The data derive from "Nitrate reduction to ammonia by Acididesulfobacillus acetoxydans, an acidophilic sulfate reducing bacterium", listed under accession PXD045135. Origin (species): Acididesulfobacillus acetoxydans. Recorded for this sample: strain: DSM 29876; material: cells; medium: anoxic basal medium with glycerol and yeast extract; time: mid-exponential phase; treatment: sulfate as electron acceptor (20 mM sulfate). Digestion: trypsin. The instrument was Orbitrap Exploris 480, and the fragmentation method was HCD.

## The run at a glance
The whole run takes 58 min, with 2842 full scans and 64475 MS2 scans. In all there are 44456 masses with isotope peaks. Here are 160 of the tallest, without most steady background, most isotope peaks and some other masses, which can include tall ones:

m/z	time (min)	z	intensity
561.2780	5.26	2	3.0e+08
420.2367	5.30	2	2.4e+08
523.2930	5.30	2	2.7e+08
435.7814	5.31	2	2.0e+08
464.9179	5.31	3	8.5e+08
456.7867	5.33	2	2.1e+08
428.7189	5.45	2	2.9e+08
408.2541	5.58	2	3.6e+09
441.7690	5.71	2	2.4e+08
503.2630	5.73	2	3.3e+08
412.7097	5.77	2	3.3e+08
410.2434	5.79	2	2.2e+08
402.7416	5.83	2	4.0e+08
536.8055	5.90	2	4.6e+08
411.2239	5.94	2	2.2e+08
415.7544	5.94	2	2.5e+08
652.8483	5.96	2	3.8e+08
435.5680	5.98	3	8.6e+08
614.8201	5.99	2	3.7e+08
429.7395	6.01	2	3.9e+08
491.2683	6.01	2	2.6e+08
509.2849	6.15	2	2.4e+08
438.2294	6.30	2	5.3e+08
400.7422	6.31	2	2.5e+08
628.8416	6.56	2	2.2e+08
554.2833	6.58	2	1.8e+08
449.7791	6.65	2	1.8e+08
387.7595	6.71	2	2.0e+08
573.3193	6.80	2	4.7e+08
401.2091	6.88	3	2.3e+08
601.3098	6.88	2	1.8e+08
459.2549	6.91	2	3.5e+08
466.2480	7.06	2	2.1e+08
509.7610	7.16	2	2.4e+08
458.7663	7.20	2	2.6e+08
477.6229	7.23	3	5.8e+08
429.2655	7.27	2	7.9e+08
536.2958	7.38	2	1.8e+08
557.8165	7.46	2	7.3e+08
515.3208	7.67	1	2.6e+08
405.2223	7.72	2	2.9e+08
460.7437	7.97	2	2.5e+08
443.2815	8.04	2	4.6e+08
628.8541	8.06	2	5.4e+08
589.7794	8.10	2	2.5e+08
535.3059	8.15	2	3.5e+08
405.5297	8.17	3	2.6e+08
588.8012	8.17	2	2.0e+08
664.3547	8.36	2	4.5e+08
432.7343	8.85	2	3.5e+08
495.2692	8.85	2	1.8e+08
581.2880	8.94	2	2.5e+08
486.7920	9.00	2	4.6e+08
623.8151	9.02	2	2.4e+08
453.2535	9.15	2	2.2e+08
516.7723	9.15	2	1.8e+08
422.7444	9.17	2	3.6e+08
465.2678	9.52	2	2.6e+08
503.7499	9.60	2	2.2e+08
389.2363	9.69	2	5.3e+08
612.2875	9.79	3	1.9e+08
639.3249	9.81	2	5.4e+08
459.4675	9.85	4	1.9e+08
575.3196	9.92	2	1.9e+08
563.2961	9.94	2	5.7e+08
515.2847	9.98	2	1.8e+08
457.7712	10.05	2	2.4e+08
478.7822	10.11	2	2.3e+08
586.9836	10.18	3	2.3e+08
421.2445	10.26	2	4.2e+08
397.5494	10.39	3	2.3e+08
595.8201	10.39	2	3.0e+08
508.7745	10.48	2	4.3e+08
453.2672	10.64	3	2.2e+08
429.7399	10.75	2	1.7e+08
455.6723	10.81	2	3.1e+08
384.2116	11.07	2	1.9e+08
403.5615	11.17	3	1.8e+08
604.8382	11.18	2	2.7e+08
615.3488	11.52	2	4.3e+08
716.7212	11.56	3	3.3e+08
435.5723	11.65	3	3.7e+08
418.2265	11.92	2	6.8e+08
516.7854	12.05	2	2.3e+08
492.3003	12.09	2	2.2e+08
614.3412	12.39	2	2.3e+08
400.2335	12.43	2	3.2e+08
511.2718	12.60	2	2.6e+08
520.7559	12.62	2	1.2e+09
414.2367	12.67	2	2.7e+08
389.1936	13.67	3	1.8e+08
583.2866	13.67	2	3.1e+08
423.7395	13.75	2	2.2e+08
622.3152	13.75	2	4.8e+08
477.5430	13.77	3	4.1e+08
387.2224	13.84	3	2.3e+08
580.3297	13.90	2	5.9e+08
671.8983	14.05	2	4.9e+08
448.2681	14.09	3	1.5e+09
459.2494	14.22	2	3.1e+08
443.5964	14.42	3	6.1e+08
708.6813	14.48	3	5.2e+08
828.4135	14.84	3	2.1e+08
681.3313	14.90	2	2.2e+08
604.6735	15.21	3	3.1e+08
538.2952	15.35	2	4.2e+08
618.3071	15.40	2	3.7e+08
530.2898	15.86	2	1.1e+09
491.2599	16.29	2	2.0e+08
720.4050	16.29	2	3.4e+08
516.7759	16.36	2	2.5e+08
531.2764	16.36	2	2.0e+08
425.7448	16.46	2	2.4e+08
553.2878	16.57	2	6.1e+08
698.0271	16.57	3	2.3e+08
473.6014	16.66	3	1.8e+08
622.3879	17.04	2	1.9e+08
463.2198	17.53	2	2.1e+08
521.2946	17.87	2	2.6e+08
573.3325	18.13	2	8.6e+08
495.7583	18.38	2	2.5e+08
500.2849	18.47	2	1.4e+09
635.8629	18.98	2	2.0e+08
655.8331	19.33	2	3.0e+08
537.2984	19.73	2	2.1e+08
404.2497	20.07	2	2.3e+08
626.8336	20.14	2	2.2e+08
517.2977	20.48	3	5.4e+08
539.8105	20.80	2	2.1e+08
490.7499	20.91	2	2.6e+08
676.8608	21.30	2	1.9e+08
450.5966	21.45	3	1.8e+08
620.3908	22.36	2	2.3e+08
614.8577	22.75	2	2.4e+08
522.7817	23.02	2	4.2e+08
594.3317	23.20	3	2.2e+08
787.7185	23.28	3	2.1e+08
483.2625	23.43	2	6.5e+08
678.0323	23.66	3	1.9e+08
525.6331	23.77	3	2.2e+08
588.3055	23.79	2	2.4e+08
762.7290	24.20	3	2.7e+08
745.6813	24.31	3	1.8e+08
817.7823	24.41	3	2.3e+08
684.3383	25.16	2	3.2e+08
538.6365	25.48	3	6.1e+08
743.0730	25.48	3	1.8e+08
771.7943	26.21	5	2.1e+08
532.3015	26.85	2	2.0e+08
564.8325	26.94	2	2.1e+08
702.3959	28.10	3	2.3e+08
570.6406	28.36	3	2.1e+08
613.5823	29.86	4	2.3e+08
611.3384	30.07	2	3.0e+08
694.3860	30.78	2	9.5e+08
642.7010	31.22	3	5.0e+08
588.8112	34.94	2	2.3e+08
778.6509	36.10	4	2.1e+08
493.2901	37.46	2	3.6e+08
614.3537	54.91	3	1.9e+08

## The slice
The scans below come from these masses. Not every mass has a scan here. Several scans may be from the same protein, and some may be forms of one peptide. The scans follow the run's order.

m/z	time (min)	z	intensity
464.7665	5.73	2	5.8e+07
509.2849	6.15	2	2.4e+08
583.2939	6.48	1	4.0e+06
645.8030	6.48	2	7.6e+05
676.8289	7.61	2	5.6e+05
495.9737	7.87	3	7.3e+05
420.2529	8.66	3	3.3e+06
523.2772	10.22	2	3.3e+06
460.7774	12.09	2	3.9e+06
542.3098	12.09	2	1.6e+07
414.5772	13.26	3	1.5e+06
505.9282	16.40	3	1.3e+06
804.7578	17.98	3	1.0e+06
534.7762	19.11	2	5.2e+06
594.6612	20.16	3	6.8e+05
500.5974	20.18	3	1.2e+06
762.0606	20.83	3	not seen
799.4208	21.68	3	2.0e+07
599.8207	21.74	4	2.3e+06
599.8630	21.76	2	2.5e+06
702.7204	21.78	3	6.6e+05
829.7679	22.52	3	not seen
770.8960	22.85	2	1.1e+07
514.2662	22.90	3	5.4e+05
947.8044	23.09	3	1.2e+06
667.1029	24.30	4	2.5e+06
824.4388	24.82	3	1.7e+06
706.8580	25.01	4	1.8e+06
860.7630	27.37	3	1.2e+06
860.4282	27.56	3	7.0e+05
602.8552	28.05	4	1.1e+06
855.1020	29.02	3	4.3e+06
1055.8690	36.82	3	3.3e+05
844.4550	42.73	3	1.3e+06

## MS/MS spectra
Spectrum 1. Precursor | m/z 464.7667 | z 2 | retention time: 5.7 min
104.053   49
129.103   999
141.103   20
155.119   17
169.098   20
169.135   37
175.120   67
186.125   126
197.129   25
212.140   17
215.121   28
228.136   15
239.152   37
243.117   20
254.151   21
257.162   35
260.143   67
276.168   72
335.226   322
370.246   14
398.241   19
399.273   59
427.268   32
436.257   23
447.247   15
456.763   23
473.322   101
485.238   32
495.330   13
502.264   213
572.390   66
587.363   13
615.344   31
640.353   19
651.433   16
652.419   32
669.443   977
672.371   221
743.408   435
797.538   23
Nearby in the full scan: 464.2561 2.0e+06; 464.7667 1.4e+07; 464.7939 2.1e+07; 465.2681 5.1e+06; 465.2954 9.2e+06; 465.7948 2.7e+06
Fragment ions:
y1 +R 175.120
y2 +T 276.168
y4 +PE 502.264
y5 +L 615.344
y6 +G 672.371
y7 +A 743.408
y8++ +K 436.257
b2 +GK 186.125
b3 +A 257.162
b5 +GL 427.268
y4-NH3 485.238
b2-NH3 169.098
b3-H2O 239.152
b6-NH3++ 254.151
a5 399.273
int KAGL 370.246
Top hit: GKAGLPETR (confident)
From: Acetyl-CoA carboxylase (DEACI_2500, A0A8S0WGS3)
Probable co-eluting peptide: MKPVGLKR/2 at m/z 464.79, with b2 260.143, y4 473.322, y5 572.390, y6 669.443, y7 797.538

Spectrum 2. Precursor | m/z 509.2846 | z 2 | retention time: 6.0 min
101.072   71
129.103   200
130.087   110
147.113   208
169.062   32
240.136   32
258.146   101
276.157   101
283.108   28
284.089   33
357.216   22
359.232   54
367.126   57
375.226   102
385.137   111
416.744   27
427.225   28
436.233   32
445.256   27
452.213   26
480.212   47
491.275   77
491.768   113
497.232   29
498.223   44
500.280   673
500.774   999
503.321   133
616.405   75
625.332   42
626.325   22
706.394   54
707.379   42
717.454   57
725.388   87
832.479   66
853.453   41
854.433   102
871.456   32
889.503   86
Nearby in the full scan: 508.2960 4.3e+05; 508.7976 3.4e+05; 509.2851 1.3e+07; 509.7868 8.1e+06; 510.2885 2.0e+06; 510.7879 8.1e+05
Fragment ions:
y1 +K 147.113
y2 +E 276.157
y3 +V 375.226
y4 +K 503.321
y5 +L 616.405
y6 +T 717.454
y6++ 359.232
y7 +D 832.479
y7++ 416.744
y8 +G 889.503
y8++ 445.256
b8 871.456
b8++ 436.233
y1-H2O 129.103
y1-NH3 130.087
y2-H2O 258.146
y3-H2O 357.216
b2-NH3 169.062
b3-H2O 283.108
b3-NH3 284.089
b4-NH3 385.137
b5-NH3 498.223
b6-H2O 625.332
b7-NH3 725.388
b8-H2O 853.453
b8-NH3 854.433
b8-H2O++ 427.225
a1 101.072
p-H2O++ 500.280
p-NH3++ 500.774
Top hit: QGDTLKVEK (confident)
From: Large ribosomal subunit protein bL21 (rplU, A0A8S0WKJ6)

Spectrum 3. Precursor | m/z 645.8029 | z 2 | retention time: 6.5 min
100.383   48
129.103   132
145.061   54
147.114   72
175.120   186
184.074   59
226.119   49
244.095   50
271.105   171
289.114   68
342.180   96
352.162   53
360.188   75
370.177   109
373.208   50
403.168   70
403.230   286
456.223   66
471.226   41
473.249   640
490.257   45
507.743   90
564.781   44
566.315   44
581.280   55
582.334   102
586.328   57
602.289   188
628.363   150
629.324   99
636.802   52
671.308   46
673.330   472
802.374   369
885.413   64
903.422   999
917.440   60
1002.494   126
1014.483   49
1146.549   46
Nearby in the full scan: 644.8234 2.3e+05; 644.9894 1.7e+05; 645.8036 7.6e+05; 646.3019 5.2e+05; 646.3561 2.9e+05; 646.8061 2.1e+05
Fragment ions:
y1 +R 175.120
y5 473.249
y6 +E 602.289
y7 +A 673.330
y8 +E 802.374
y9 +T 903.422
y10 +V 1002.494
y12 +GS 1146.549
b2 +GS 145.061
b4 +GS 289.114
y5-NH3 456.223
y9-H2O 885.413
b3-H2O 184.074
b4-H2O 271.105
b5-H2O 370.177
b6-H2O 471.226
b8-H2O 671.308
p-H2O++ 636.802
Top hit: GSGSVTEAEPGSGR (confident)
From: 3D domain-containing protein (DEACI_0507, A0A8S0VVN8)

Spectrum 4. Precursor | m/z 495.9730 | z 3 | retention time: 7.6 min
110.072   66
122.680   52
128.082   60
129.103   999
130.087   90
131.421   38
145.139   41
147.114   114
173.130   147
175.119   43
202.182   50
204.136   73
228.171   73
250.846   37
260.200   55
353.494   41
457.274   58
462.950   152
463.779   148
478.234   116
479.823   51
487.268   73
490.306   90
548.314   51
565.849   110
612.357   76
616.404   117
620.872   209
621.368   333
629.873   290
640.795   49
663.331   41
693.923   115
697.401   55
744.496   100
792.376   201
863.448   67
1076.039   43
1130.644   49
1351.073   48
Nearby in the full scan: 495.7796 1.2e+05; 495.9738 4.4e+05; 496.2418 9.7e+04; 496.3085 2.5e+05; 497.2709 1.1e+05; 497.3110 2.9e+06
Fragment ions:
y1 +K 147.114
y2 +L 260.200
y5 +VEK 616.404
y6 +K 744.496
y8++ +TL 479.823
y10++ +GD 565.849
y11++ +Q 629.873
y12++ +K 693.923
y12+++ 462.950
b2 +VK 228.171
y1-H2O 129.103
y1-NH3 130.087
y11-H2O++ 620.872
y11-NH3++ 621.368
p-NH3+++ 490.306
Top hit: VKQGDTLKVEKLK (confident)
From: Large ribosomal subunit protein bL21 (rplU, A0A8S0WKJ6)

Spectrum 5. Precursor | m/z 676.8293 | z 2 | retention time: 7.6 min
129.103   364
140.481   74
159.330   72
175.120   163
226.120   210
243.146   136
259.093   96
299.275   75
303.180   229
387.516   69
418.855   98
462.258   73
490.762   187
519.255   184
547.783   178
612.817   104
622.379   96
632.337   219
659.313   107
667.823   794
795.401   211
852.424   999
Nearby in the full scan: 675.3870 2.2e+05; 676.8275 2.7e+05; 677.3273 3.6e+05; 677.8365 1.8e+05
Fragment ions:
y1 +R 175.120
y2 +Q 303.180
y4 +SE 519.255
y5 +L 632.337
y6 +Y 795.401
y7 +G 852.424
y8++ +K 490.762
y9++ +N 547.783
b2 +EE 259.093
p-H2O++ 667.823
int NK 243.146
Top hit: EENKGYLSEQR (confident)
From: AMP-dependent synthetase/ligase (DEACI_0033, A0A8S0WV70)

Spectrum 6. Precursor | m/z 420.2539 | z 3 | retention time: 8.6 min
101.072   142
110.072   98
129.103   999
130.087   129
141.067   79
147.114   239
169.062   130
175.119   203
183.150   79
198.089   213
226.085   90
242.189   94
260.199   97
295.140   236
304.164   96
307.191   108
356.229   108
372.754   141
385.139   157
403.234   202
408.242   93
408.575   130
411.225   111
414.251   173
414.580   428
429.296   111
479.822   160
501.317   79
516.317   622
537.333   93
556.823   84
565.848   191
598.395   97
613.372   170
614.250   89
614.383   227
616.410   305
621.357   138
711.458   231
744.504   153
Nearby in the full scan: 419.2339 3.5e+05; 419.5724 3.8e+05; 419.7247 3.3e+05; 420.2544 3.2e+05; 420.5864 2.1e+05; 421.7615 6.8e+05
Relative to scan 4, the neutral mass is about 227.16 Da lighter. Shared peaks include scan 4's y1, y2, y5, y6, y8++ and y10++.
Fragment ions:
y1 +K 147.114
y2 +L 260.199
y5 +VEK 616.410
y6 +K 744.504
y6++ 372.754
y7++ +L 429.296
y8++ +T 479.822
y9++ +D 537.333
y10++ +G 565.848
b10++ 556.823
y1-H2O 129.103
y1-NH3 130.087
y2-H2O 242.189
y5-H2O 598.395
b2-NH3 169.062
b4-NH3 385.139
a1 101.072
p-H2O+++ 414.251
p-NH3+++ 414.580
Top hit: QGDTLKVEKLK (confident)
From: Large ribosomal subunit protein bL21 (rplU, A0A8S0WKJ6)

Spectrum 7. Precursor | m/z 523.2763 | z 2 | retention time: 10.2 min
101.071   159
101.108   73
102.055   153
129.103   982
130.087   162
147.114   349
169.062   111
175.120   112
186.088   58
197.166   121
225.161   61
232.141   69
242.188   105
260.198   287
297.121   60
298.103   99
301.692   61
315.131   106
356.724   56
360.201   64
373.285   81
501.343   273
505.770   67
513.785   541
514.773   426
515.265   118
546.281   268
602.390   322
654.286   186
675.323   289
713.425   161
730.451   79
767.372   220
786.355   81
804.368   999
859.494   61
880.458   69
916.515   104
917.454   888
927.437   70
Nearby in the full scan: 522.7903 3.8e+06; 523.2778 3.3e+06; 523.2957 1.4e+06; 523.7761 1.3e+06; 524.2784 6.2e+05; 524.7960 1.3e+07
Fragment ions:
y1 +R 175.120
y2 +G 232.141
y3 +Q 360.201
y4 +W 546.281
y5 +E 675.323
y6 +E 804.368
y7 +L 917.454
b2 +KL 242.188
y6-H2O 786.355
b2-NH3 225.161
a1 101.108
immonium Q 101.071
immonium E 102.055
Top hit: KLEEWQGR (confident)
From: 5'-nucleotidase SurE (surE, A0A8S0WNE9)
Probable co-eluting peptide: QGEQTGAILK/2 at m/z 522.79, with y1 147.114, b2 186.088, y2 260.198, b3 315.131, y3 373.285, y5 501.343, y6 602.390, y7 730.451, y8 859.494, y9 916.515

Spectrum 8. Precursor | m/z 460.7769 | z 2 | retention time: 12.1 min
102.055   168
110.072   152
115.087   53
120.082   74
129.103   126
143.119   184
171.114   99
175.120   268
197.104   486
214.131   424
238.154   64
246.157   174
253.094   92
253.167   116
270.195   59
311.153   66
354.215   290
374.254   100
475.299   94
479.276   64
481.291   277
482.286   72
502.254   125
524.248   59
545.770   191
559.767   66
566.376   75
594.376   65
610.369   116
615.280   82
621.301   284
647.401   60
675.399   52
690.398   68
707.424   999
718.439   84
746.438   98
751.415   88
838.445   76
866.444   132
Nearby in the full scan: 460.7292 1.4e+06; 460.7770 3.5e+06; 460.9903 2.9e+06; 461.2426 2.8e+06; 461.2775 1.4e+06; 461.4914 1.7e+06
Fragment ions:
y1 +R 175.120
y2 +A 246.157
y6 610.369
y7 +P 707.424
y7++ 354.215
b2 +GR 214.131
b5 +PPA 479.276
b7 +PV 675.399
b8 +A 746.438
y7-NH3 690.398
b2-NH3 197.104
a7 647.401
a8 718.439
int VA-CO 143.119
int VA 171.114
Top hit: GRPPAPVAR (confident)
From: Acetyl-CoA carboxylase (DEACI_2500, A0A8S0WGS3)

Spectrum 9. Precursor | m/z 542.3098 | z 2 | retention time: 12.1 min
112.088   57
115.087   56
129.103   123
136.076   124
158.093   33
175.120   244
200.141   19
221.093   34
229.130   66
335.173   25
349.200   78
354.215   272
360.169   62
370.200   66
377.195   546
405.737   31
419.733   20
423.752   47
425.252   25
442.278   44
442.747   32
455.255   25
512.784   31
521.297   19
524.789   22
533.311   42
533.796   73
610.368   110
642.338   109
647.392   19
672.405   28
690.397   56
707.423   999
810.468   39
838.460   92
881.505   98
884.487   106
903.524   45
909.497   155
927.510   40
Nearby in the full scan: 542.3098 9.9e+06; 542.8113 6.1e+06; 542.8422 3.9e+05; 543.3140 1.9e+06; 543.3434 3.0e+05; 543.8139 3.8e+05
Relative to scan 8, the neutral mass is about 163.07 Da heavier. The two peak together, so the shorter may have broken off the longer in the ion source. Recurring here: that scan's y1, y6, y7 and y7++. Moved by the same mass: that scan's b2 to 377.195 (b3 here), b5 to 642.338 (b6 here), b7 to 838.460 (b8 here), b8 to 909.497 (b9 here).
Fragment ions:
y1 +R 175.120
y4 +PVA 442.278
y6 +PA 610.368
y7 +P 707.423
y7++ 354.215
b2 +YG 221.093
b3 +R 377.195
b6 +PPA 642.338
b7++ +P 370.200
b8 +V 838.460
b8++ 419.733
b9 +A 909.497
b9++ 455.255
y1-NH3 158.093
y2-NH3 229.130
y4-NH3 425.252
y7-NH3 690.397
y8-NH3++ 423.752
y9-NH3 903.524
b3-NH3 360.169
a3 349.200
a8 810.468
a9 881.505
p-NH3++ 533.796
int PPAPVA 533.311
immonium R-NH3 112.088
immonium Y 136.076
Top hit: YGRPPAPVAR (confident)
From: Acetyl-CoA carboxylase (DEACI_2500, A0A8S0WGS3)

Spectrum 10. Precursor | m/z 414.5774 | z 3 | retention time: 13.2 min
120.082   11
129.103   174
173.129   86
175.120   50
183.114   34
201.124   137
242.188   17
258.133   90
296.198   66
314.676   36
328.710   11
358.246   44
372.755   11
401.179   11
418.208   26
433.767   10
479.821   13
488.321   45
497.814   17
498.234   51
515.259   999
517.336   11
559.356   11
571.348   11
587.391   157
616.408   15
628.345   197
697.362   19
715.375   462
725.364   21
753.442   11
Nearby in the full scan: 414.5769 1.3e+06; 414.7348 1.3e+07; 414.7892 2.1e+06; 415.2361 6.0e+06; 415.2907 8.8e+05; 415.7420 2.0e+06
Compared with scan 6, this peptide measures about 17.03 Da lighter. The peaks in common include scan 6's y5, y6++ and y8++.
Fragment ions:
y4 517.336
y5 +V 616.408
y6++ +K 372.755
y8++ +TL 479.821
y1-H2O 129.103
y2-H2O 242.188
Top hit: [Gln->pyro-Glu]-QGDTLKVEKLK (probable)
From: Large ribosomal subunit protein bL21 (rplU, A0A8S0WKJ6)

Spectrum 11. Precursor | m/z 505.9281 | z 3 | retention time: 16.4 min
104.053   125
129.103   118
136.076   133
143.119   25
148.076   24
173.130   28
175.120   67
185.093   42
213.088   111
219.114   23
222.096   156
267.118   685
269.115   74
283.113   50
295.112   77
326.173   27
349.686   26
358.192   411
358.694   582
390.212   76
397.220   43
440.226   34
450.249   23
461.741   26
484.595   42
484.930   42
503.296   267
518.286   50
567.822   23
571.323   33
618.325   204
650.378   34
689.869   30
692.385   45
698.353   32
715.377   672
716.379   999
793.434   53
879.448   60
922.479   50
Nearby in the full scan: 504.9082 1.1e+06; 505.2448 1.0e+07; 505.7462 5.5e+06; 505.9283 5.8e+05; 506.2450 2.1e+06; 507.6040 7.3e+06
Fragment ions:
y1 +R 175.120
y3 +QF 450.249
y6 +GGK 692.385
y7 +T 793.434
y7++ 397.220
y8 +E 922.479
y8++ 461.741
y9++ +I 518.286
y10++ +V 567.822
a2 283.113
p-CH4SO+++ 484.595
immonium M 104.053
immonium Y 136.076
p-CH4SO+++ isotope 484.930
Top hit: M[Oxidation]YAVIETGGKQFR (confident)
From: Large ribosomal subunit protein bL21 (rplU, A0A8S0WKJ6)
Probable co-eluting peptide: MYPDLSQR/2 at m/z 505.24, with b2 295.112, y3 390.212, y4 503.296, y5 618.325, y6 715.377

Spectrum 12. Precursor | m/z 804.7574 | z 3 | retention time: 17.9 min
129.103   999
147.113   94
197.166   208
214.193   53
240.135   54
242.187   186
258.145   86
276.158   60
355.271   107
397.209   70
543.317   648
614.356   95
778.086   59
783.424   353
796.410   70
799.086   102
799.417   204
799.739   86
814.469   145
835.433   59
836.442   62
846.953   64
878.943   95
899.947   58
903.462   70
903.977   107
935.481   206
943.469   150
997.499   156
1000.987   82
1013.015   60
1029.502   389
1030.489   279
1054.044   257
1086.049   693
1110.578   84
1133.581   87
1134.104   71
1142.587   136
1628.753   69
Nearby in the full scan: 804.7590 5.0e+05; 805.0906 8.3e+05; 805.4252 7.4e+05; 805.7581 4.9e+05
Fragment ions:
y1 +K 147.113
y2 +E 276.158
y5 +PGL 543.317
y6 +A 614.356
y8 +SL 814.469
y16++ 835.433
y17++ +S 878.943
y18++ +E 943.469
y19++ +D 1000.987
y20++ +G 1029.502
y21++ +I 1086.049
y22++ +I 1142.587
b2 +KI 242.187
b3 +I 355.271
b17++ 899.947
b18++ +A 935.481
b22++ 1133.581
y1-H2O 129.103
y2-H2O 258.145
y17-CH4SO++ 846.953
y20-CH4SO++ 997.499
y21-CH4SO++ 1054.044
y22-CH4SO++ 1110.578
a2 214.193
p-CH4SO+++ 783.424
p-NH3+++ 799.086
int PGLE 397.209
p-NH3+++ isotope 799.417
Top hit: KIIGDESPM[Oxidation]TARPADSLAPGLEK (confident)
From: Acetyl-CoA carboxylase (DEACI_2500, A0A8S0WGS3)

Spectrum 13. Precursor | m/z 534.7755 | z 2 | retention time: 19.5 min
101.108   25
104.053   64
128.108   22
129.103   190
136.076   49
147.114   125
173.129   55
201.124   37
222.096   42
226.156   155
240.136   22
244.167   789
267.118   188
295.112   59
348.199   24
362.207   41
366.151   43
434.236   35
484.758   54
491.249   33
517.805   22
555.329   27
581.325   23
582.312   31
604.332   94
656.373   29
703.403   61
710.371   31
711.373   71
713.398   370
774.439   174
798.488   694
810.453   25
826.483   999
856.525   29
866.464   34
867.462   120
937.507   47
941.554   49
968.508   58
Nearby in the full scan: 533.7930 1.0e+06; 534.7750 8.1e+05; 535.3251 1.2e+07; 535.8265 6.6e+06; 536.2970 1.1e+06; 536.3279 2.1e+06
Fragment ions:
y1 +K 147.114
y4 +TGG 362.207
y5 +E 491.249
y6 +I 604.332
y7 +V 703.403
y8 +A 774.439
y9 +Y 937.507
b2 +MY 295.112
b3 +A 366.151
y1-H2O 129.103
a2 267.118
immonium K 101.108
immonium M 104.053
immonium Y 136.076
Top hit: MYAVIETGGK (confident)
From: Large ribosomal subunit protein bL21 (rplU, A0A8S0WKJ6)
Probable co-eluting peptide: GRDLLTGLPK/2 at m/z 535.32, with y2 244.167, b5 555.329, b6 656.373, b7 713.398, b8 826.483

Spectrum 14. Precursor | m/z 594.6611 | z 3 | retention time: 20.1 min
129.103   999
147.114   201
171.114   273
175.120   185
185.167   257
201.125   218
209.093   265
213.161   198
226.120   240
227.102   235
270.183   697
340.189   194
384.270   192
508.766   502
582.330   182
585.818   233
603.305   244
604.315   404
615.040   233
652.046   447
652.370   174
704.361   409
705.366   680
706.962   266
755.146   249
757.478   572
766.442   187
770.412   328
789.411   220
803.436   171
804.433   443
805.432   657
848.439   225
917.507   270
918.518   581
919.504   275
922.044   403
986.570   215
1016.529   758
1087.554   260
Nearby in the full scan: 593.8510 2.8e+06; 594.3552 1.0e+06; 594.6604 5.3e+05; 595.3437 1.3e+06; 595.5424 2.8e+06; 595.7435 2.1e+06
Fragment ions:
y1 +R 175.120
y7 848.439
y9 +PA 1016.529
y9++ 508.766
y10 +A 1087.554
y14++ 770.412
b5 582.330
b7 +LA 766.442
b15++ 804.433
b2-NH3 226.120
b9-NH3 917.507
int PEL 340.189
Top hit: NKPELLAPAGDMEKLR (probable)
From: Collagenase-like protease (DEACI_1502, A0A8S0W870)

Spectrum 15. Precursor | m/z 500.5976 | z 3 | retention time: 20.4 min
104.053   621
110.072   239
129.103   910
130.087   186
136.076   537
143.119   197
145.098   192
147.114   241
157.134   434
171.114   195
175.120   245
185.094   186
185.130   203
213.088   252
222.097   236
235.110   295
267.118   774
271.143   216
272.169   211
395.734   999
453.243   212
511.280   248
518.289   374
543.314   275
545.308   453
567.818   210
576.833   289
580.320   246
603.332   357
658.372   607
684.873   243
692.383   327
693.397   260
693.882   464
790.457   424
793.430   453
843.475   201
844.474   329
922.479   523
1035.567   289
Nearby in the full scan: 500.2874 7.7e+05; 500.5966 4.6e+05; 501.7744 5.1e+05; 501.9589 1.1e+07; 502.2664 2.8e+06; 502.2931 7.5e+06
Relative to scan 11, the neutral mass is about 15.99 Da lighter. Recurring here: that scan's y1, y6, y7, y8, y9++ and y10++.
Fragment ions:
y1 +R 175.120
y6 692.383
y7 +T 793.430
y8 +E 922.479
y9 +I 1035.567
y9++ 518.289
y10++ +V 567.818
y11++ +A 603.332
y12++ +Y 684.873
a2 267.118
immonium M 104.053
immonium Y 136.076
Top hit: MYAVIETGGKQFR (confident)
From: Large ribosomal subunit protein bL21 (rplU, A0A8S0WKJ6)

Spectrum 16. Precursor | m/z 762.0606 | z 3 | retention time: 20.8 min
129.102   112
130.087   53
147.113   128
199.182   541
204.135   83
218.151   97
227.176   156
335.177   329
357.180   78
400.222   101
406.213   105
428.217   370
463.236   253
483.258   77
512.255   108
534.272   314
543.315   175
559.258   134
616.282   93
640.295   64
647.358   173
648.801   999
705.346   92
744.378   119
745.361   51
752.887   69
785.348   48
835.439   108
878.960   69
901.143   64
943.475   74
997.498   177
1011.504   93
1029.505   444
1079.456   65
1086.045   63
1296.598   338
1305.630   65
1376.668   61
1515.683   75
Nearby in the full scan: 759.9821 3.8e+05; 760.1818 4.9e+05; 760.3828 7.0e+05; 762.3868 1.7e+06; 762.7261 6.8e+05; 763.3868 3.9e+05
Against scan 12, this peptide measures about 128.09 Da lighter. The peaks in common include scan 12's y1, y5, y16++, y17++, y18++, y20++ and y21++. Moved by the same mass: that scan's b3 to 227.176 (b2 here).
Fragment ions:
y1 +K 147.113
y5 543.315
y16++ 835.439
y17++ +S 878.960
y18++ +E 943.475
y20++ +GD 1029.505
y21++ +I 1086.045
b2 +II 227.176
y1-H2O 129.102
y1-NH3 130.087
y20-CH4SO++ 997.498
a2 199.182
Top hit: IIGDESPM[Oxidation]TARPADSLAPGLEK (probable)
From: Acetyl-CoA carboxylase (DEACI_2500, A0A8S0WGS3)

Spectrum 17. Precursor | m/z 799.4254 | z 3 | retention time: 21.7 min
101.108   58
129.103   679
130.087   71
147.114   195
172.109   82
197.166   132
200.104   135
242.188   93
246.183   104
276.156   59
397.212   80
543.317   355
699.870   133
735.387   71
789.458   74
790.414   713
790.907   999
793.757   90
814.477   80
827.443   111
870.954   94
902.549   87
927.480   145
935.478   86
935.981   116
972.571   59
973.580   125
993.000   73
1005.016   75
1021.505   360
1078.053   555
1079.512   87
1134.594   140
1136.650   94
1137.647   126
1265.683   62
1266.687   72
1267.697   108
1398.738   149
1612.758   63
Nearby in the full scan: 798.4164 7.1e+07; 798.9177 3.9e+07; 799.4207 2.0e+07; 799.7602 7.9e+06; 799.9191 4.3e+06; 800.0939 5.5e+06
Relative to scan 12, this peptide measures about 16.00 Da lighter. The peaks in common include scan 12's b2, y1, y2, y5 and y8. Moved by the same mass, divided by the ion's charge: that scan's b18++ to 927.480, y16++ to 827.443, y17++ to 870.954, y18++ to 935.478, y19++ to 993.000.
Fragment ions:
y1 +K 147.114
y2 +E 276.156
y5 +PGL 543.317
y8 +SLA 814.477
y16++ 827.443
y17++ +S 870.954
y18++ +E 935.478
y19++ +D 993.000
y20++ +G 1021.505
y21++ +I 1078.053
y22++ +I 1134.594
b2 +KI 242.188
b18++ 927.480
y1-H2O 129.103
y1-NH3 130.087
a1 101.108
p-NH3+++ 793.757
int PGLE 397.212
y18++ isotope 935.981
Top hit: KIIGDESPMTARPADSLAPGLEK (confident)
From: Acetyl-CoA carboxylase (DEACI_2500, A0A8S0WGS3)

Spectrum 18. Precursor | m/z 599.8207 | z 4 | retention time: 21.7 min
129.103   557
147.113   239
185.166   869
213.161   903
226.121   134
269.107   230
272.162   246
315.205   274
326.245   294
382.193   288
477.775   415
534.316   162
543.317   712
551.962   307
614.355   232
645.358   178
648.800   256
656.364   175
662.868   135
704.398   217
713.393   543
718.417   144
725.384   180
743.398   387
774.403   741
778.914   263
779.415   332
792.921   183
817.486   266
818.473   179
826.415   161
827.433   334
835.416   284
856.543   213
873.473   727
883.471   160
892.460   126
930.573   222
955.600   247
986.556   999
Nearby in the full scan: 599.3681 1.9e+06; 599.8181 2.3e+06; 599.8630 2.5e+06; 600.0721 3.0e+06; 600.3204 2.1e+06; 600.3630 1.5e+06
Same neutral mass as scan 17, in a different charge state and at about the same time. The peaks in common include scan 17's y1, y5 and y16++.
Fragment ions:
y1 +K 147.113
y5 543.317
y5++ 272.162
y6 +A 614.355
y13++ 662.868
y14++ +T 713.393
y15++ +M 778.914
y16++ +P 827.433
y16+++ 551.962
b6 656.364
b7 +S 743.398
b16++ 835.416
y1-H2O 129.103
b7-H2O 725.384
b16-H2O++ 826.415
int APG 226.121
y15++ isotope 779.415
Top hit: KIIGDESPMTARPADSLAPGLEK (probable)
From: Acetyl-CoA carboxylase (DEACI_2500, A0A8S0WGS3)
Probable co-eluting peptide: VLLVEQDGVVK/2 at m/z 599.86, with b2 213.161, b3 326.245, y6 645.358, y7 774.403, y8 873.473, y9 986.556

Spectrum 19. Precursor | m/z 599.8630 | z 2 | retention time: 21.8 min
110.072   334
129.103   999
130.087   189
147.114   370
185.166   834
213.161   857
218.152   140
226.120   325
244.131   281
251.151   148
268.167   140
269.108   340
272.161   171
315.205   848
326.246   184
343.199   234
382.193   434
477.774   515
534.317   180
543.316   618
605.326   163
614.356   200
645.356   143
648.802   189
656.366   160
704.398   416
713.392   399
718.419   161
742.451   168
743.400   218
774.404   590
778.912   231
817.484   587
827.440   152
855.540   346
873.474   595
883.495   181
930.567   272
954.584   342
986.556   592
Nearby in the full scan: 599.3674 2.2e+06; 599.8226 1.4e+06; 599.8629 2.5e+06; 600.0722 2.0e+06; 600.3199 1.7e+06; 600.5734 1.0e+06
Fragment ions:
y1 +K 147.114
y6 645.356
y7 +E 774.404
y8 +V 873.474
y9 +L 986.556
b2 +VL 213.161
b3 +L 326.246
y1-H2O 129.103
y1-NH3 130.087
a2 185.166
Top hit: VLLVEQDGVVK (confident)
From: Large ribosomal subunit protein bL21 (rplU, A0A8S0WKJ6)
Probable co-eluting peptide: DKVLNISIPAK/2 at m/z 599.37, with y2 218.152, b2 244.131, y3 315.205, b3 343.199, y7 742.451, y8 855.540

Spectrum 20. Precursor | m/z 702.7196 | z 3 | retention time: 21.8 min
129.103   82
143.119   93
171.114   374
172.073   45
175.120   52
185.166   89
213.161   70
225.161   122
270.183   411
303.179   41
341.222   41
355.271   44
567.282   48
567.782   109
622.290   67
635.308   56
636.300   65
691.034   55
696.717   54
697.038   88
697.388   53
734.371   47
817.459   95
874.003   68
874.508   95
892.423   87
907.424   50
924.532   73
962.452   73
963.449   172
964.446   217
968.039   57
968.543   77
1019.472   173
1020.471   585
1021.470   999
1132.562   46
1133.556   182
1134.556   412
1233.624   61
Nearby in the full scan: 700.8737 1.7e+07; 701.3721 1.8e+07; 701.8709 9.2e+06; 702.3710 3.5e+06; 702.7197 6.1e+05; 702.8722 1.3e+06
Fragment ions:
y1 +R 175.120
y15++ 817.459
y16++ +I 874.003
y17++ +T 924.532
y18++ +S 968.039
b2 +GN 172.073
y12-H2O 1233.624
p-H2O+++ 696.717
p-NH3+++ 697.038
y16++ isotope 874.508
y18++ isotope 968.543
Top hit: GNSTILLRGESGTGKELFAR (probable)
From: HTH-type transcriptional regulatory protein TyrR (DEACI_0614, A0A8S0W1V2)

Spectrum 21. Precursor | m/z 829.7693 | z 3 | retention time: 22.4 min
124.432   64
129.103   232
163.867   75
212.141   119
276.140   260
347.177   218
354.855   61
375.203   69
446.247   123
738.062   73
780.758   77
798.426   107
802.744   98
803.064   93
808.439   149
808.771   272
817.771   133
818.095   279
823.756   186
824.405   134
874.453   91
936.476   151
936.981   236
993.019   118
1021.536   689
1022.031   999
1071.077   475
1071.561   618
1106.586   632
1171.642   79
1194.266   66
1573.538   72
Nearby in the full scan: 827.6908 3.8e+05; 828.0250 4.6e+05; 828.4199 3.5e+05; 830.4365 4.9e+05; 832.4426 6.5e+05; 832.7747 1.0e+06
Fragment ions:
y16++ 936.476
y17++ +I 993.019
y18++ +G 1021.536
y19++ +V 1071.077
y20++ +A 1106.586
y20+++ 738.062
y21+++ +K 780.758
b2 +M[Oxidation]K 276.140
b3 +A 347.177
b4 +V 446.247
b2-CH4SO 212.141
p-CH4SO+++ 808.439
p-H2O+++ 823.756
p-CH4SO+++ isotope 808.771
y16++ isotope 936.981
y18++ isotope 1022.031
Top hit: M[Oxidation]KAVGITDTTLRDAHQSLWATR (possible)
From: Acetyl-CoA carboxylase (DEACI_2500, A0A8S0WGS3), if the peptide is right

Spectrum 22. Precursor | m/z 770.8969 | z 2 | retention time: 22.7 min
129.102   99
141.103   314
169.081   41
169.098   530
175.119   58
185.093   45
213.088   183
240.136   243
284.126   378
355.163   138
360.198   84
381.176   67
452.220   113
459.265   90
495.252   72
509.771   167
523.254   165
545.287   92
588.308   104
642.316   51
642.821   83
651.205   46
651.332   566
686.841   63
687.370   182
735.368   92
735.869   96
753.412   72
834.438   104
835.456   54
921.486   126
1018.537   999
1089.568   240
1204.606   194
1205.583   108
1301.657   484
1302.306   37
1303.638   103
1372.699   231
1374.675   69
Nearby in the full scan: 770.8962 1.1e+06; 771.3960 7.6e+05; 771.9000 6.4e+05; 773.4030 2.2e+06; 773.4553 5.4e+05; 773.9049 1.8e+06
Fragment ions:
y1 +R 175.119
y3 +GQ 360.198
y4 +V 459.265
y5 +E 588.308
y6 +V 687.370
y7 +F 834.438
y8 +S 921.486
y9 +P 1018.537
y9++ 509.771
y10 +A 1089.568
y10++ 545.287
y11 +D 1204.606
y12 +P 1301.657
y12++ 651.332
y13 +A 1372.699
y13++ 686.841
y14++ +P 735.368
b2 +AP 169.098
b3 +A 240.136
b5 +PD 452.220
b6 +A 523.254
y12-H2O++ 642.316
y12-NH3++ 642.821
a2 141.103
int PS 185.093
int PD 213.088
int APD 284.126
int APDA 355.163
int PAPD 381.176
y14++ isotope 735.869
Top hit: APAPDAPSFVEVGQR (confident)
From: Acetyl-CoA carboxylase (DEACI_2500, A0A8S0WGS3)

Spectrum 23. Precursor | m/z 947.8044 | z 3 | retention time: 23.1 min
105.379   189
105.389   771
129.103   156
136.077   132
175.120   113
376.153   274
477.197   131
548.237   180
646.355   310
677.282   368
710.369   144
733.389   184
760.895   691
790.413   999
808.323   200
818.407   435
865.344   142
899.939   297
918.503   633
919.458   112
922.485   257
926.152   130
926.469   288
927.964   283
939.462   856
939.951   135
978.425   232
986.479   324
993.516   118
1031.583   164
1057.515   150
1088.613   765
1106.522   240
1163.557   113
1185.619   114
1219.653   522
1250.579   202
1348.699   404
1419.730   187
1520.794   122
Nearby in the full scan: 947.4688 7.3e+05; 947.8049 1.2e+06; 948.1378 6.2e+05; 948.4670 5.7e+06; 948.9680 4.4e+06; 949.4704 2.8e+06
Fragment ions:
y1 +R 175.120
y8 986.479
y9 +A 1057.515
y10 +K 1185.619
b16++ 927.964
y8-CH4SO 922.485
y9-CH4SO 993.516
b16-NH3++ 919.458
immonium Y 136.077
Top hit: YAQAQARPENYTYVKAPM[Oxidation]VGTFYR via the M+1 peak (possible)
From: Acetyl-CoA carboxylase (DEACI_2500, A0A8S0WGS3), if the peptide is right

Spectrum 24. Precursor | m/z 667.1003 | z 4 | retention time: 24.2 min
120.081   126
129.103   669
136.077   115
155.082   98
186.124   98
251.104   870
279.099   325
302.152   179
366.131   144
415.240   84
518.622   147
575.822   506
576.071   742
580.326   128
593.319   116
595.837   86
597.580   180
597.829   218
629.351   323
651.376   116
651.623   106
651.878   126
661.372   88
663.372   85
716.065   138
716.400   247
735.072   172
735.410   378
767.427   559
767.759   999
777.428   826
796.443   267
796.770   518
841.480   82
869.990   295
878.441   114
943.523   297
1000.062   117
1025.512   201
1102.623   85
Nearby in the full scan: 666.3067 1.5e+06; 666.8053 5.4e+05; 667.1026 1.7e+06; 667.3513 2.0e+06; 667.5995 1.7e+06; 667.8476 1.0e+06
Fragment ions:
y15++ 777.428
y15+++ 518.622
y16++ +K 841.480
y17++ +G 869.990
y17+++ 580.326
y18++ +F 943.523
y18+++ 629.351
y19++ +L 1000.062
y20+++ +F 716.065
y21+++ +G 735.072
y22+++ +P 767.427
y22++++ 575.822
y23+++ +S 796.443
y23++++ 597.580
b2 +DY 279.099
b3 +S 366.131
a2 251.104
int PG 155.082
int GK 186.124
int PGF 302.152
int PGFL 415.240
immonium F 120.081
immonium Y 136.077
y22++++ isotope 576.071
y23++++ isotope 597.829
y20+++ isotope 716.400
y21+++ isotope 735.410
y22+++ isotope 767.759
y23+++ isotope 796.770
Top hit: DYSPGFLFGKPGSEKEGAGTLPVRR (probable)
From: Collagenase-like protease (DEACI_1502, A0A8S0W870)

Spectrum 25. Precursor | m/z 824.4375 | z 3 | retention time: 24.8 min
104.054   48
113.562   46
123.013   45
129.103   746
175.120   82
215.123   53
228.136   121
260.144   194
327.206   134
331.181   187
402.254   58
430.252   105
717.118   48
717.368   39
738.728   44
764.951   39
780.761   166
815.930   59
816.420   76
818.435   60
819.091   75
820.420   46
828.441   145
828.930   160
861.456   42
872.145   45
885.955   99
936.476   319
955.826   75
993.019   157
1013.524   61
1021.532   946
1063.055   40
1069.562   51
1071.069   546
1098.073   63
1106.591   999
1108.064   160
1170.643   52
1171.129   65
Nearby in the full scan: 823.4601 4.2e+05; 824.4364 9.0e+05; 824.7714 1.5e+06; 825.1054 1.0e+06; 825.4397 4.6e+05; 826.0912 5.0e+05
Fragment ions:
y1 +R 175.120
y7 861.456
y9 +AH 1069.562
y14++ 828.441
y15++ +D 885.955
y16++ +T 936.476
y17++ +I 993.019
y18++ +G 1021.532
y19++ +V 1071.069
y20++ +A 1106.591
y21++ +K 1170.643
y21+++ 780.761
b2 +MK 260.144
b3 +A 331.181
b4 +V 430.252
b19++ 1063.055
y20-NH3++ 1098.073
a4 402.254
p-H2O+++ 818.435
int AVG 228.136
immonium M 104.054
Top hit: MKAVGITDTTLRDAHQSLWATR (confident)
From: Acetyl-CoA carboxylase (DEACI_2500, A0A8S0WGS3)

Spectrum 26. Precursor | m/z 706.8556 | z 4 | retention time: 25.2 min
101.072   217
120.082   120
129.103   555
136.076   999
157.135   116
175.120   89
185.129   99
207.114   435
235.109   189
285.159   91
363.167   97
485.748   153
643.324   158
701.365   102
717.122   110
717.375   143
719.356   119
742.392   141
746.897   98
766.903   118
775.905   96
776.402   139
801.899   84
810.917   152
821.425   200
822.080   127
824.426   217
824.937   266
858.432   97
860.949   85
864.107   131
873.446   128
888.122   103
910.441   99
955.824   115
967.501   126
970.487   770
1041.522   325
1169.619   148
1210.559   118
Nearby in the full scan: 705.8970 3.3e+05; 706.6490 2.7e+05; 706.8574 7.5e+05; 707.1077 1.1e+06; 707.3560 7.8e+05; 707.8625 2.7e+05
Fragment ions:
y1 +R 175.120
y5 643.324
y6 +V 742.392
y8 +PM 970.487
y8++ 485.748
y9 +A 1041.522
y10 +K 1169.619
y13++ +TYV 766.903
y21+++ 821.425
y22+++ +Q 864.107
b2 +YA 235.109
b3 +Q 363.167
a2 207.114
immonium Q 101.072
immonium F 120.082
immonium Y 136.076
Top hit: YAQAQARPENYTYVKAPMVGTFYR (probable)
From: Acetyl-CoA carboxylase (DEACI_2500, A0A8S0WGS3)

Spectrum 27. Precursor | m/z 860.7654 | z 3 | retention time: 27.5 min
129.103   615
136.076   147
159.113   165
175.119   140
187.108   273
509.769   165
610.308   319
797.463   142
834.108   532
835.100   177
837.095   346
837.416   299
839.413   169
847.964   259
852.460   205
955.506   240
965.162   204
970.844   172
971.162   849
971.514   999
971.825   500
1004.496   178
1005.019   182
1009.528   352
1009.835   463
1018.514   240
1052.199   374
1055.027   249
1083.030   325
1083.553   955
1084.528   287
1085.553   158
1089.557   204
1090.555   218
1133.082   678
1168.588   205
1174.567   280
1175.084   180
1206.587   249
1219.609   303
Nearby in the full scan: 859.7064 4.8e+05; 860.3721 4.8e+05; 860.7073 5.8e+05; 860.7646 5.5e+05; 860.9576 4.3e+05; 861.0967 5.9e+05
Fragment ions: nothing assigned
Top hit: none found

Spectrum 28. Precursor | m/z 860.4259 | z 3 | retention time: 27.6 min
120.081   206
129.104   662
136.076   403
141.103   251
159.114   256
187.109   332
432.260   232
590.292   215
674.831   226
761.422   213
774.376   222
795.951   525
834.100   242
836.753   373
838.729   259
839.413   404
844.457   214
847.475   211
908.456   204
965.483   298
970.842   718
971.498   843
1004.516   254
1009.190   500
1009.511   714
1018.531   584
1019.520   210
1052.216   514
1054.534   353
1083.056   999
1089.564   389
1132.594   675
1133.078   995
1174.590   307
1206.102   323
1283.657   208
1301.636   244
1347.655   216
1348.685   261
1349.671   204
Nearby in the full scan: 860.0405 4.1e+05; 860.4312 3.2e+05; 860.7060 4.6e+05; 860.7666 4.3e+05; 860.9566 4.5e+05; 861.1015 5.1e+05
Compared with scan 22, this peptide measures about 1038.48 Da heavier. The peaks in common include that scan's y9, y10 and y12. Moved by the same mass, divided by the ion's charge: that scan's y13++ to 1206.102 (y22++ here).
Fragment ions:
y9 1018.531
y10 +A 1089.564
y12 +PD 1301.636
y19++ 1054.534
y20++ +G 1083.056
y21++ +V 1132.594
y22++ +M[Oxidation] 1206.102
y23+++ +P 836.753
y12-H2O 1283.657
a2 141.103
immonium F 120.081
immonium Y 136.076
Top hit: APM[Oxidation]VGTFYRAPAPDAPSFVEVGQR (probable)
From: Acetyl-CoA carboxylase (DEACI_2500, A0A8S0WGS3)

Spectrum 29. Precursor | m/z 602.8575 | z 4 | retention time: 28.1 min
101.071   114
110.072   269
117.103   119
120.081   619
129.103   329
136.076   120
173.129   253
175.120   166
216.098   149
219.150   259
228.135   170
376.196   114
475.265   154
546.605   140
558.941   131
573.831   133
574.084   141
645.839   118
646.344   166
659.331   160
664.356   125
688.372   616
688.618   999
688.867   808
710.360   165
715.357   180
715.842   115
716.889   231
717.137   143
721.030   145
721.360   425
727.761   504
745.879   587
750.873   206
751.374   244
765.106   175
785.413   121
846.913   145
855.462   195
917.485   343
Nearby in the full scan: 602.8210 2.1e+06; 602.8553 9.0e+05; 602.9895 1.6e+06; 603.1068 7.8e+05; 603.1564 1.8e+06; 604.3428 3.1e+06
Fragment ions:
y1 +R 175.120
y20+++ 727.761
b2 +VQ 228.135
immonium Q 101.071
Top hit: VQGAAAKEDAKLNLVEIKELIR (possible)
From: Acetyl-CoA carboxylase (DEACI_2500, A0A8S0WGS3), if the peptide is right

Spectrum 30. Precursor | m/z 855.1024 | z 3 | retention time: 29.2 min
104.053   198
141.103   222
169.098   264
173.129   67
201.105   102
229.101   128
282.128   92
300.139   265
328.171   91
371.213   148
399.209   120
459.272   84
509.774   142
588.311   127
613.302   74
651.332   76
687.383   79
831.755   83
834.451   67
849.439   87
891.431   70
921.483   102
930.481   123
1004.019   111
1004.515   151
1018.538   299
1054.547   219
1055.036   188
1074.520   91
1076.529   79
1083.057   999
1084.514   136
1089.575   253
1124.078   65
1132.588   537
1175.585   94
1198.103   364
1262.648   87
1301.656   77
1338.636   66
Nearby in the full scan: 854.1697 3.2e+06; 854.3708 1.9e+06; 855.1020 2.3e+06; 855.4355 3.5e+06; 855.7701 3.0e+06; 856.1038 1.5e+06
Against scan 28, this peptide measures about 15.97 Da lighter. Shared peaks include that scan's y9, y10, y12, y19++, y20++ and y21++. Moved by the same mass, divided by the ion's charge: that scan's y22++ to 1198.103.
Fragment ions:
y4 459.272
y5 +E 588.311
y6 +V 687.383
y7 +F 834.451
y8 +S 921.483
y9 +P 1018.538
y9++ 509.774
y10 +A 1089.575
y12 +PD 1301.656
y12++ 651.332
y17++ 930.481
y18++ +F 1004.019
y19++ +T 1054.547
y20++ +G 1083.057
y21++ +V 1132.588
y22++ +M 1198.103
b2 +AP 169.098
b3 +M 300.139
b4 +V 399.209
b12 1262.648
y21-NH3++ 1124.078
b3-H2O 282.128
b10-H2O 1076.529
a2 141.103
a4 371.213
int PM-CO 201.105
int PM 229.101
int PMV 328.171
immonium M 104.053
y18++ isotope 1004.515
Top hit: APMVGTFYRAPAPDAPSFVEVGQR (confident)
From: Acetyl-CoA carboxylase (DEACI_2500, A0A8S0WGS3)

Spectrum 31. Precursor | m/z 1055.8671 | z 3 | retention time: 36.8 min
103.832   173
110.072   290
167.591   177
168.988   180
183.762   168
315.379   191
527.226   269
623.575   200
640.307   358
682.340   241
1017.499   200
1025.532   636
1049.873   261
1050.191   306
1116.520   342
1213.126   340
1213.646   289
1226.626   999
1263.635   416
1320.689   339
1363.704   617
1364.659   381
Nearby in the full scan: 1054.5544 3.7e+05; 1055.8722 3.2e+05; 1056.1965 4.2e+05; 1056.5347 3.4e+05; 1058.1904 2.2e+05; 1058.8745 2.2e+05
Fragment ions:
y12 1226.626
y13++ +H 682.340
y19++ 1025.532
y22++ +LFD 1213.126
y23++ +T 1263.635
y25++ +SI 1363.704
b6 527.226
b7 +I 640.307
b11 1116.520
p-H2O+++ 1049.873
p-NH3+++ 1050.191
immonium H 110.072
Top hit: SASGHSITLFDPLFVTEHPLSGSGYGYAVR (possible)
From: 5'-nucleotidase SurE (surE, A0A8S0WNE9), if the peptide is right

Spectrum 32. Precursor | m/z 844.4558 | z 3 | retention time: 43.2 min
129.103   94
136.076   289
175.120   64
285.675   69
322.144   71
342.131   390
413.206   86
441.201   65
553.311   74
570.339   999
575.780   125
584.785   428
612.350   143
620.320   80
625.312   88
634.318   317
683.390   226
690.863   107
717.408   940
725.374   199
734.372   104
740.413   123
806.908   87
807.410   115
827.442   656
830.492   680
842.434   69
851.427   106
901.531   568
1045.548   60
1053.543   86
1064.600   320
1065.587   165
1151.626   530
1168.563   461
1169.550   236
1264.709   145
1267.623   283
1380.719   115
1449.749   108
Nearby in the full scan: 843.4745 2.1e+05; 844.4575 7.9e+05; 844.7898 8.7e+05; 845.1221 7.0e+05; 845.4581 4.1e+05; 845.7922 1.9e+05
Fragment ions:
y1 +R 175.120
y5 570.339
y5++ 285.675
y6 +F 717.408
y7 +L 830.492
y8 +A 901.531
y9 +Y 1064.600
y10 +S 1151.626
y11 +L 1264.709
y20++ 1045.548
b6 612.350
b7 +A 683.390
b8 +G 740.413
b9 +S 827.442
b11 +PE 1053.543
b12 +D 1168.563
b12++ 584.785
b13 +V 1267.623
b13++ 634.318
b14 +L 1380.719
b14++ 690.863
b15++ +S 734.372
b17++ +YA 851.427
y5-NH3 553.311
b12-H2O++ 575.780
b13-H2O++ 625.312
b15-H2O 1449.749
b15-H2O++ 725.374
b16-H2O++ 806.908
b17-H2O++ 842.434
int SYA 322.144
int PED 342.131
int PEDV 441.201
immonium Y 136.076
b16-H2O++ isotope 807.410
Top hit: RDLGGLAGSPEDVLSYALFPQVAR (confident)
From: Acetyl-CoA carboxylase (DEACI_2500, A0A8S0WGS3)

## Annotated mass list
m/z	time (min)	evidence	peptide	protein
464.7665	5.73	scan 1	GKAGLPETR	Acetyl-CoA carboxylase (A0A8S0WGS3)
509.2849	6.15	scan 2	QGDTLKVEK	rplU
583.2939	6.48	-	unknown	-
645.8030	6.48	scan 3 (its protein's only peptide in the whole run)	GSGSVTEAEPGSGR	3D domain-containing protein (A0A8S0VVN8) (rests on one peptide)
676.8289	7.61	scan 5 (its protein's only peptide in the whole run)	EENKGYLSEQR	AMP-dependent synthetase/ligase (A0A8S0WV70) (rests on one peptide)
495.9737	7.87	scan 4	VKQGDTLKVEKLK	rplU
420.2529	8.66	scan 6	QGDTLKVEKLK	rplU
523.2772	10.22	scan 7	KLEEWQGR	surE
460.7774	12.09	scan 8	GRPPAPVAR	Acetyl-CoA carboxylase (A0A8S0WGS3)
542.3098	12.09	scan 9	YGRPPAPVAR	Acetyl-CoA carboxylase (A0A8S0WGS3)
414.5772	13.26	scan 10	[Gln->pyro-Glu]-QGDTLKVEKLK	rplU
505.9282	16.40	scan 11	M[Oxidation]YAVIETGGKQFR	rplU
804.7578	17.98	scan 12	KIIGDESPM[Oxidation]TARPADSLAPGLEK	Acetyl-CoA carboxylase (A0A8S0WGS3)
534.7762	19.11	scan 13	MYAVIETGGK	rplU
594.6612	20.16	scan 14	NKPELLAPAGDMEKLR	Collagenase-like protease (A0A8S0W870)
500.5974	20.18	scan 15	MYAVIETGGKQFR	rplU
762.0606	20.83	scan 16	IIGDESPM[Oxidation]TARPADSLAPGLEK	Acetyl-CoA carboxylase (A0A8S0WGS3)
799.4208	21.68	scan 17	KIIGDESPMTARPADSLAPGLEK	Acetyl-CoA carboxylase (A0A8S0WGS3)
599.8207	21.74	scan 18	KIIGDESPMTARPADSLAPGLEK	Acetyl-CoA carboxylase (A0A8S0WGS3)
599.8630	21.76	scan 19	VLLVEQDGVVK	rplU
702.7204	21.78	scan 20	GNSTILLRGESGTGKELFAR	HTH-type transcriptional regulatory protein TyrR (A0A8S0W1V2)
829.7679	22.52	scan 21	M[Oxidation]KAVGITDTTLRDAHQSLWATR (uncertain)	Acetyl-CoA carboxylase (A0A8S0WGS3), if the peptide is right
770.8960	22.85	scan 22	APAPDAPSFVEVGQR	Acetyl-CoA carboxylase (A0A8S0WGS3)
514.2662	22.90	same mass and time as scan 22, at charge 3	APAPDAPSFVEVGQR	Acetyl-CoA carboxylase (A0A8S0WGS3)
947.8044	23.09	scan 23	YAQAQARPENYTYVKAPM[Oxidation]VGTFYR via the M+1 peak (uncertain)	Acetyl-CoA carboxylase (A0A8S0WGS3), if the peptide is right
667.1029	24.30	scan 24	DYSPGFLFGKPGSEKEGAGTLPVRR	Collagenase-like protease (A0A8S0W870)
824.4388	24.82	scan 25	MKAVGITDTTLRDAHQSLWATR	Acetyl-CoA carboxylase (A0A8S0WGS3)
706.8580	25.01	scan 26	YAQAQARPENYTYVKAPMVGTFYR	Acetyl-CoA carboxylase (A0A8S0WGS3)
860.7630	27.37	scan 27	unknown	-
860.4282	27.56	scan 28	APM[Oxidation]VGTFYRAPAPDAPSFVEVGQR	Acetyl-CoA carboxylase (A0A8S0WGS3)
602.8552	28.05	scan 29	VQGAAAKEDAKLNLVEIKELIR (uncertain)	Acetyl-CoA carboxylase (A0A8S0WGS3), if the peptide is right
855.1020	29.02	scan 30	APMVGTFYRAPAPDAPSFVEVGQR	Acetyl-CoA carboxylase (A0A8S0WGS3)
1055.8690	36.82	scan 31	SASGHSITLFDPLFVTEHPLSGSGYGYAVR (uncertain)	surE, if the peptide is right
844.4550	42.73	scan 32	RDLGGLAGSPEDVLSYALFPQVAR	Acetyl-CoA carboxylase (A0A8S0WGS3)

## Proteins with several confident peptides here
- Scans 1, 8, 9, 12, 16, 17, 18, 22, 25, 26, 28, 30 and 32: 10 peptides of Acetyl-CoA carboxylase (DEACI_2500, A0A8S0WGS3). These scans cover residues 1-22, 373-382, 387-409, 412-435, 445-453 and 541-579 of its 628 residues. Scans 21, 23 and 29 may belong here too.
- Scans 2, 4, 6, 10, 11, 13, 15 and 19: 6 peptides of Large ribosomal subunit protein bL21 (rplU, A0A8S0WKJ6). These scans cover residues 1-26 and 38-48 of its 103 residues.
- Scans 14 and 24: 2 peptides of Collagenase-like protease (DEACI_1502, A0A8S0W870). These scans cover residues 13-28 and 309-333 of its 516 residues.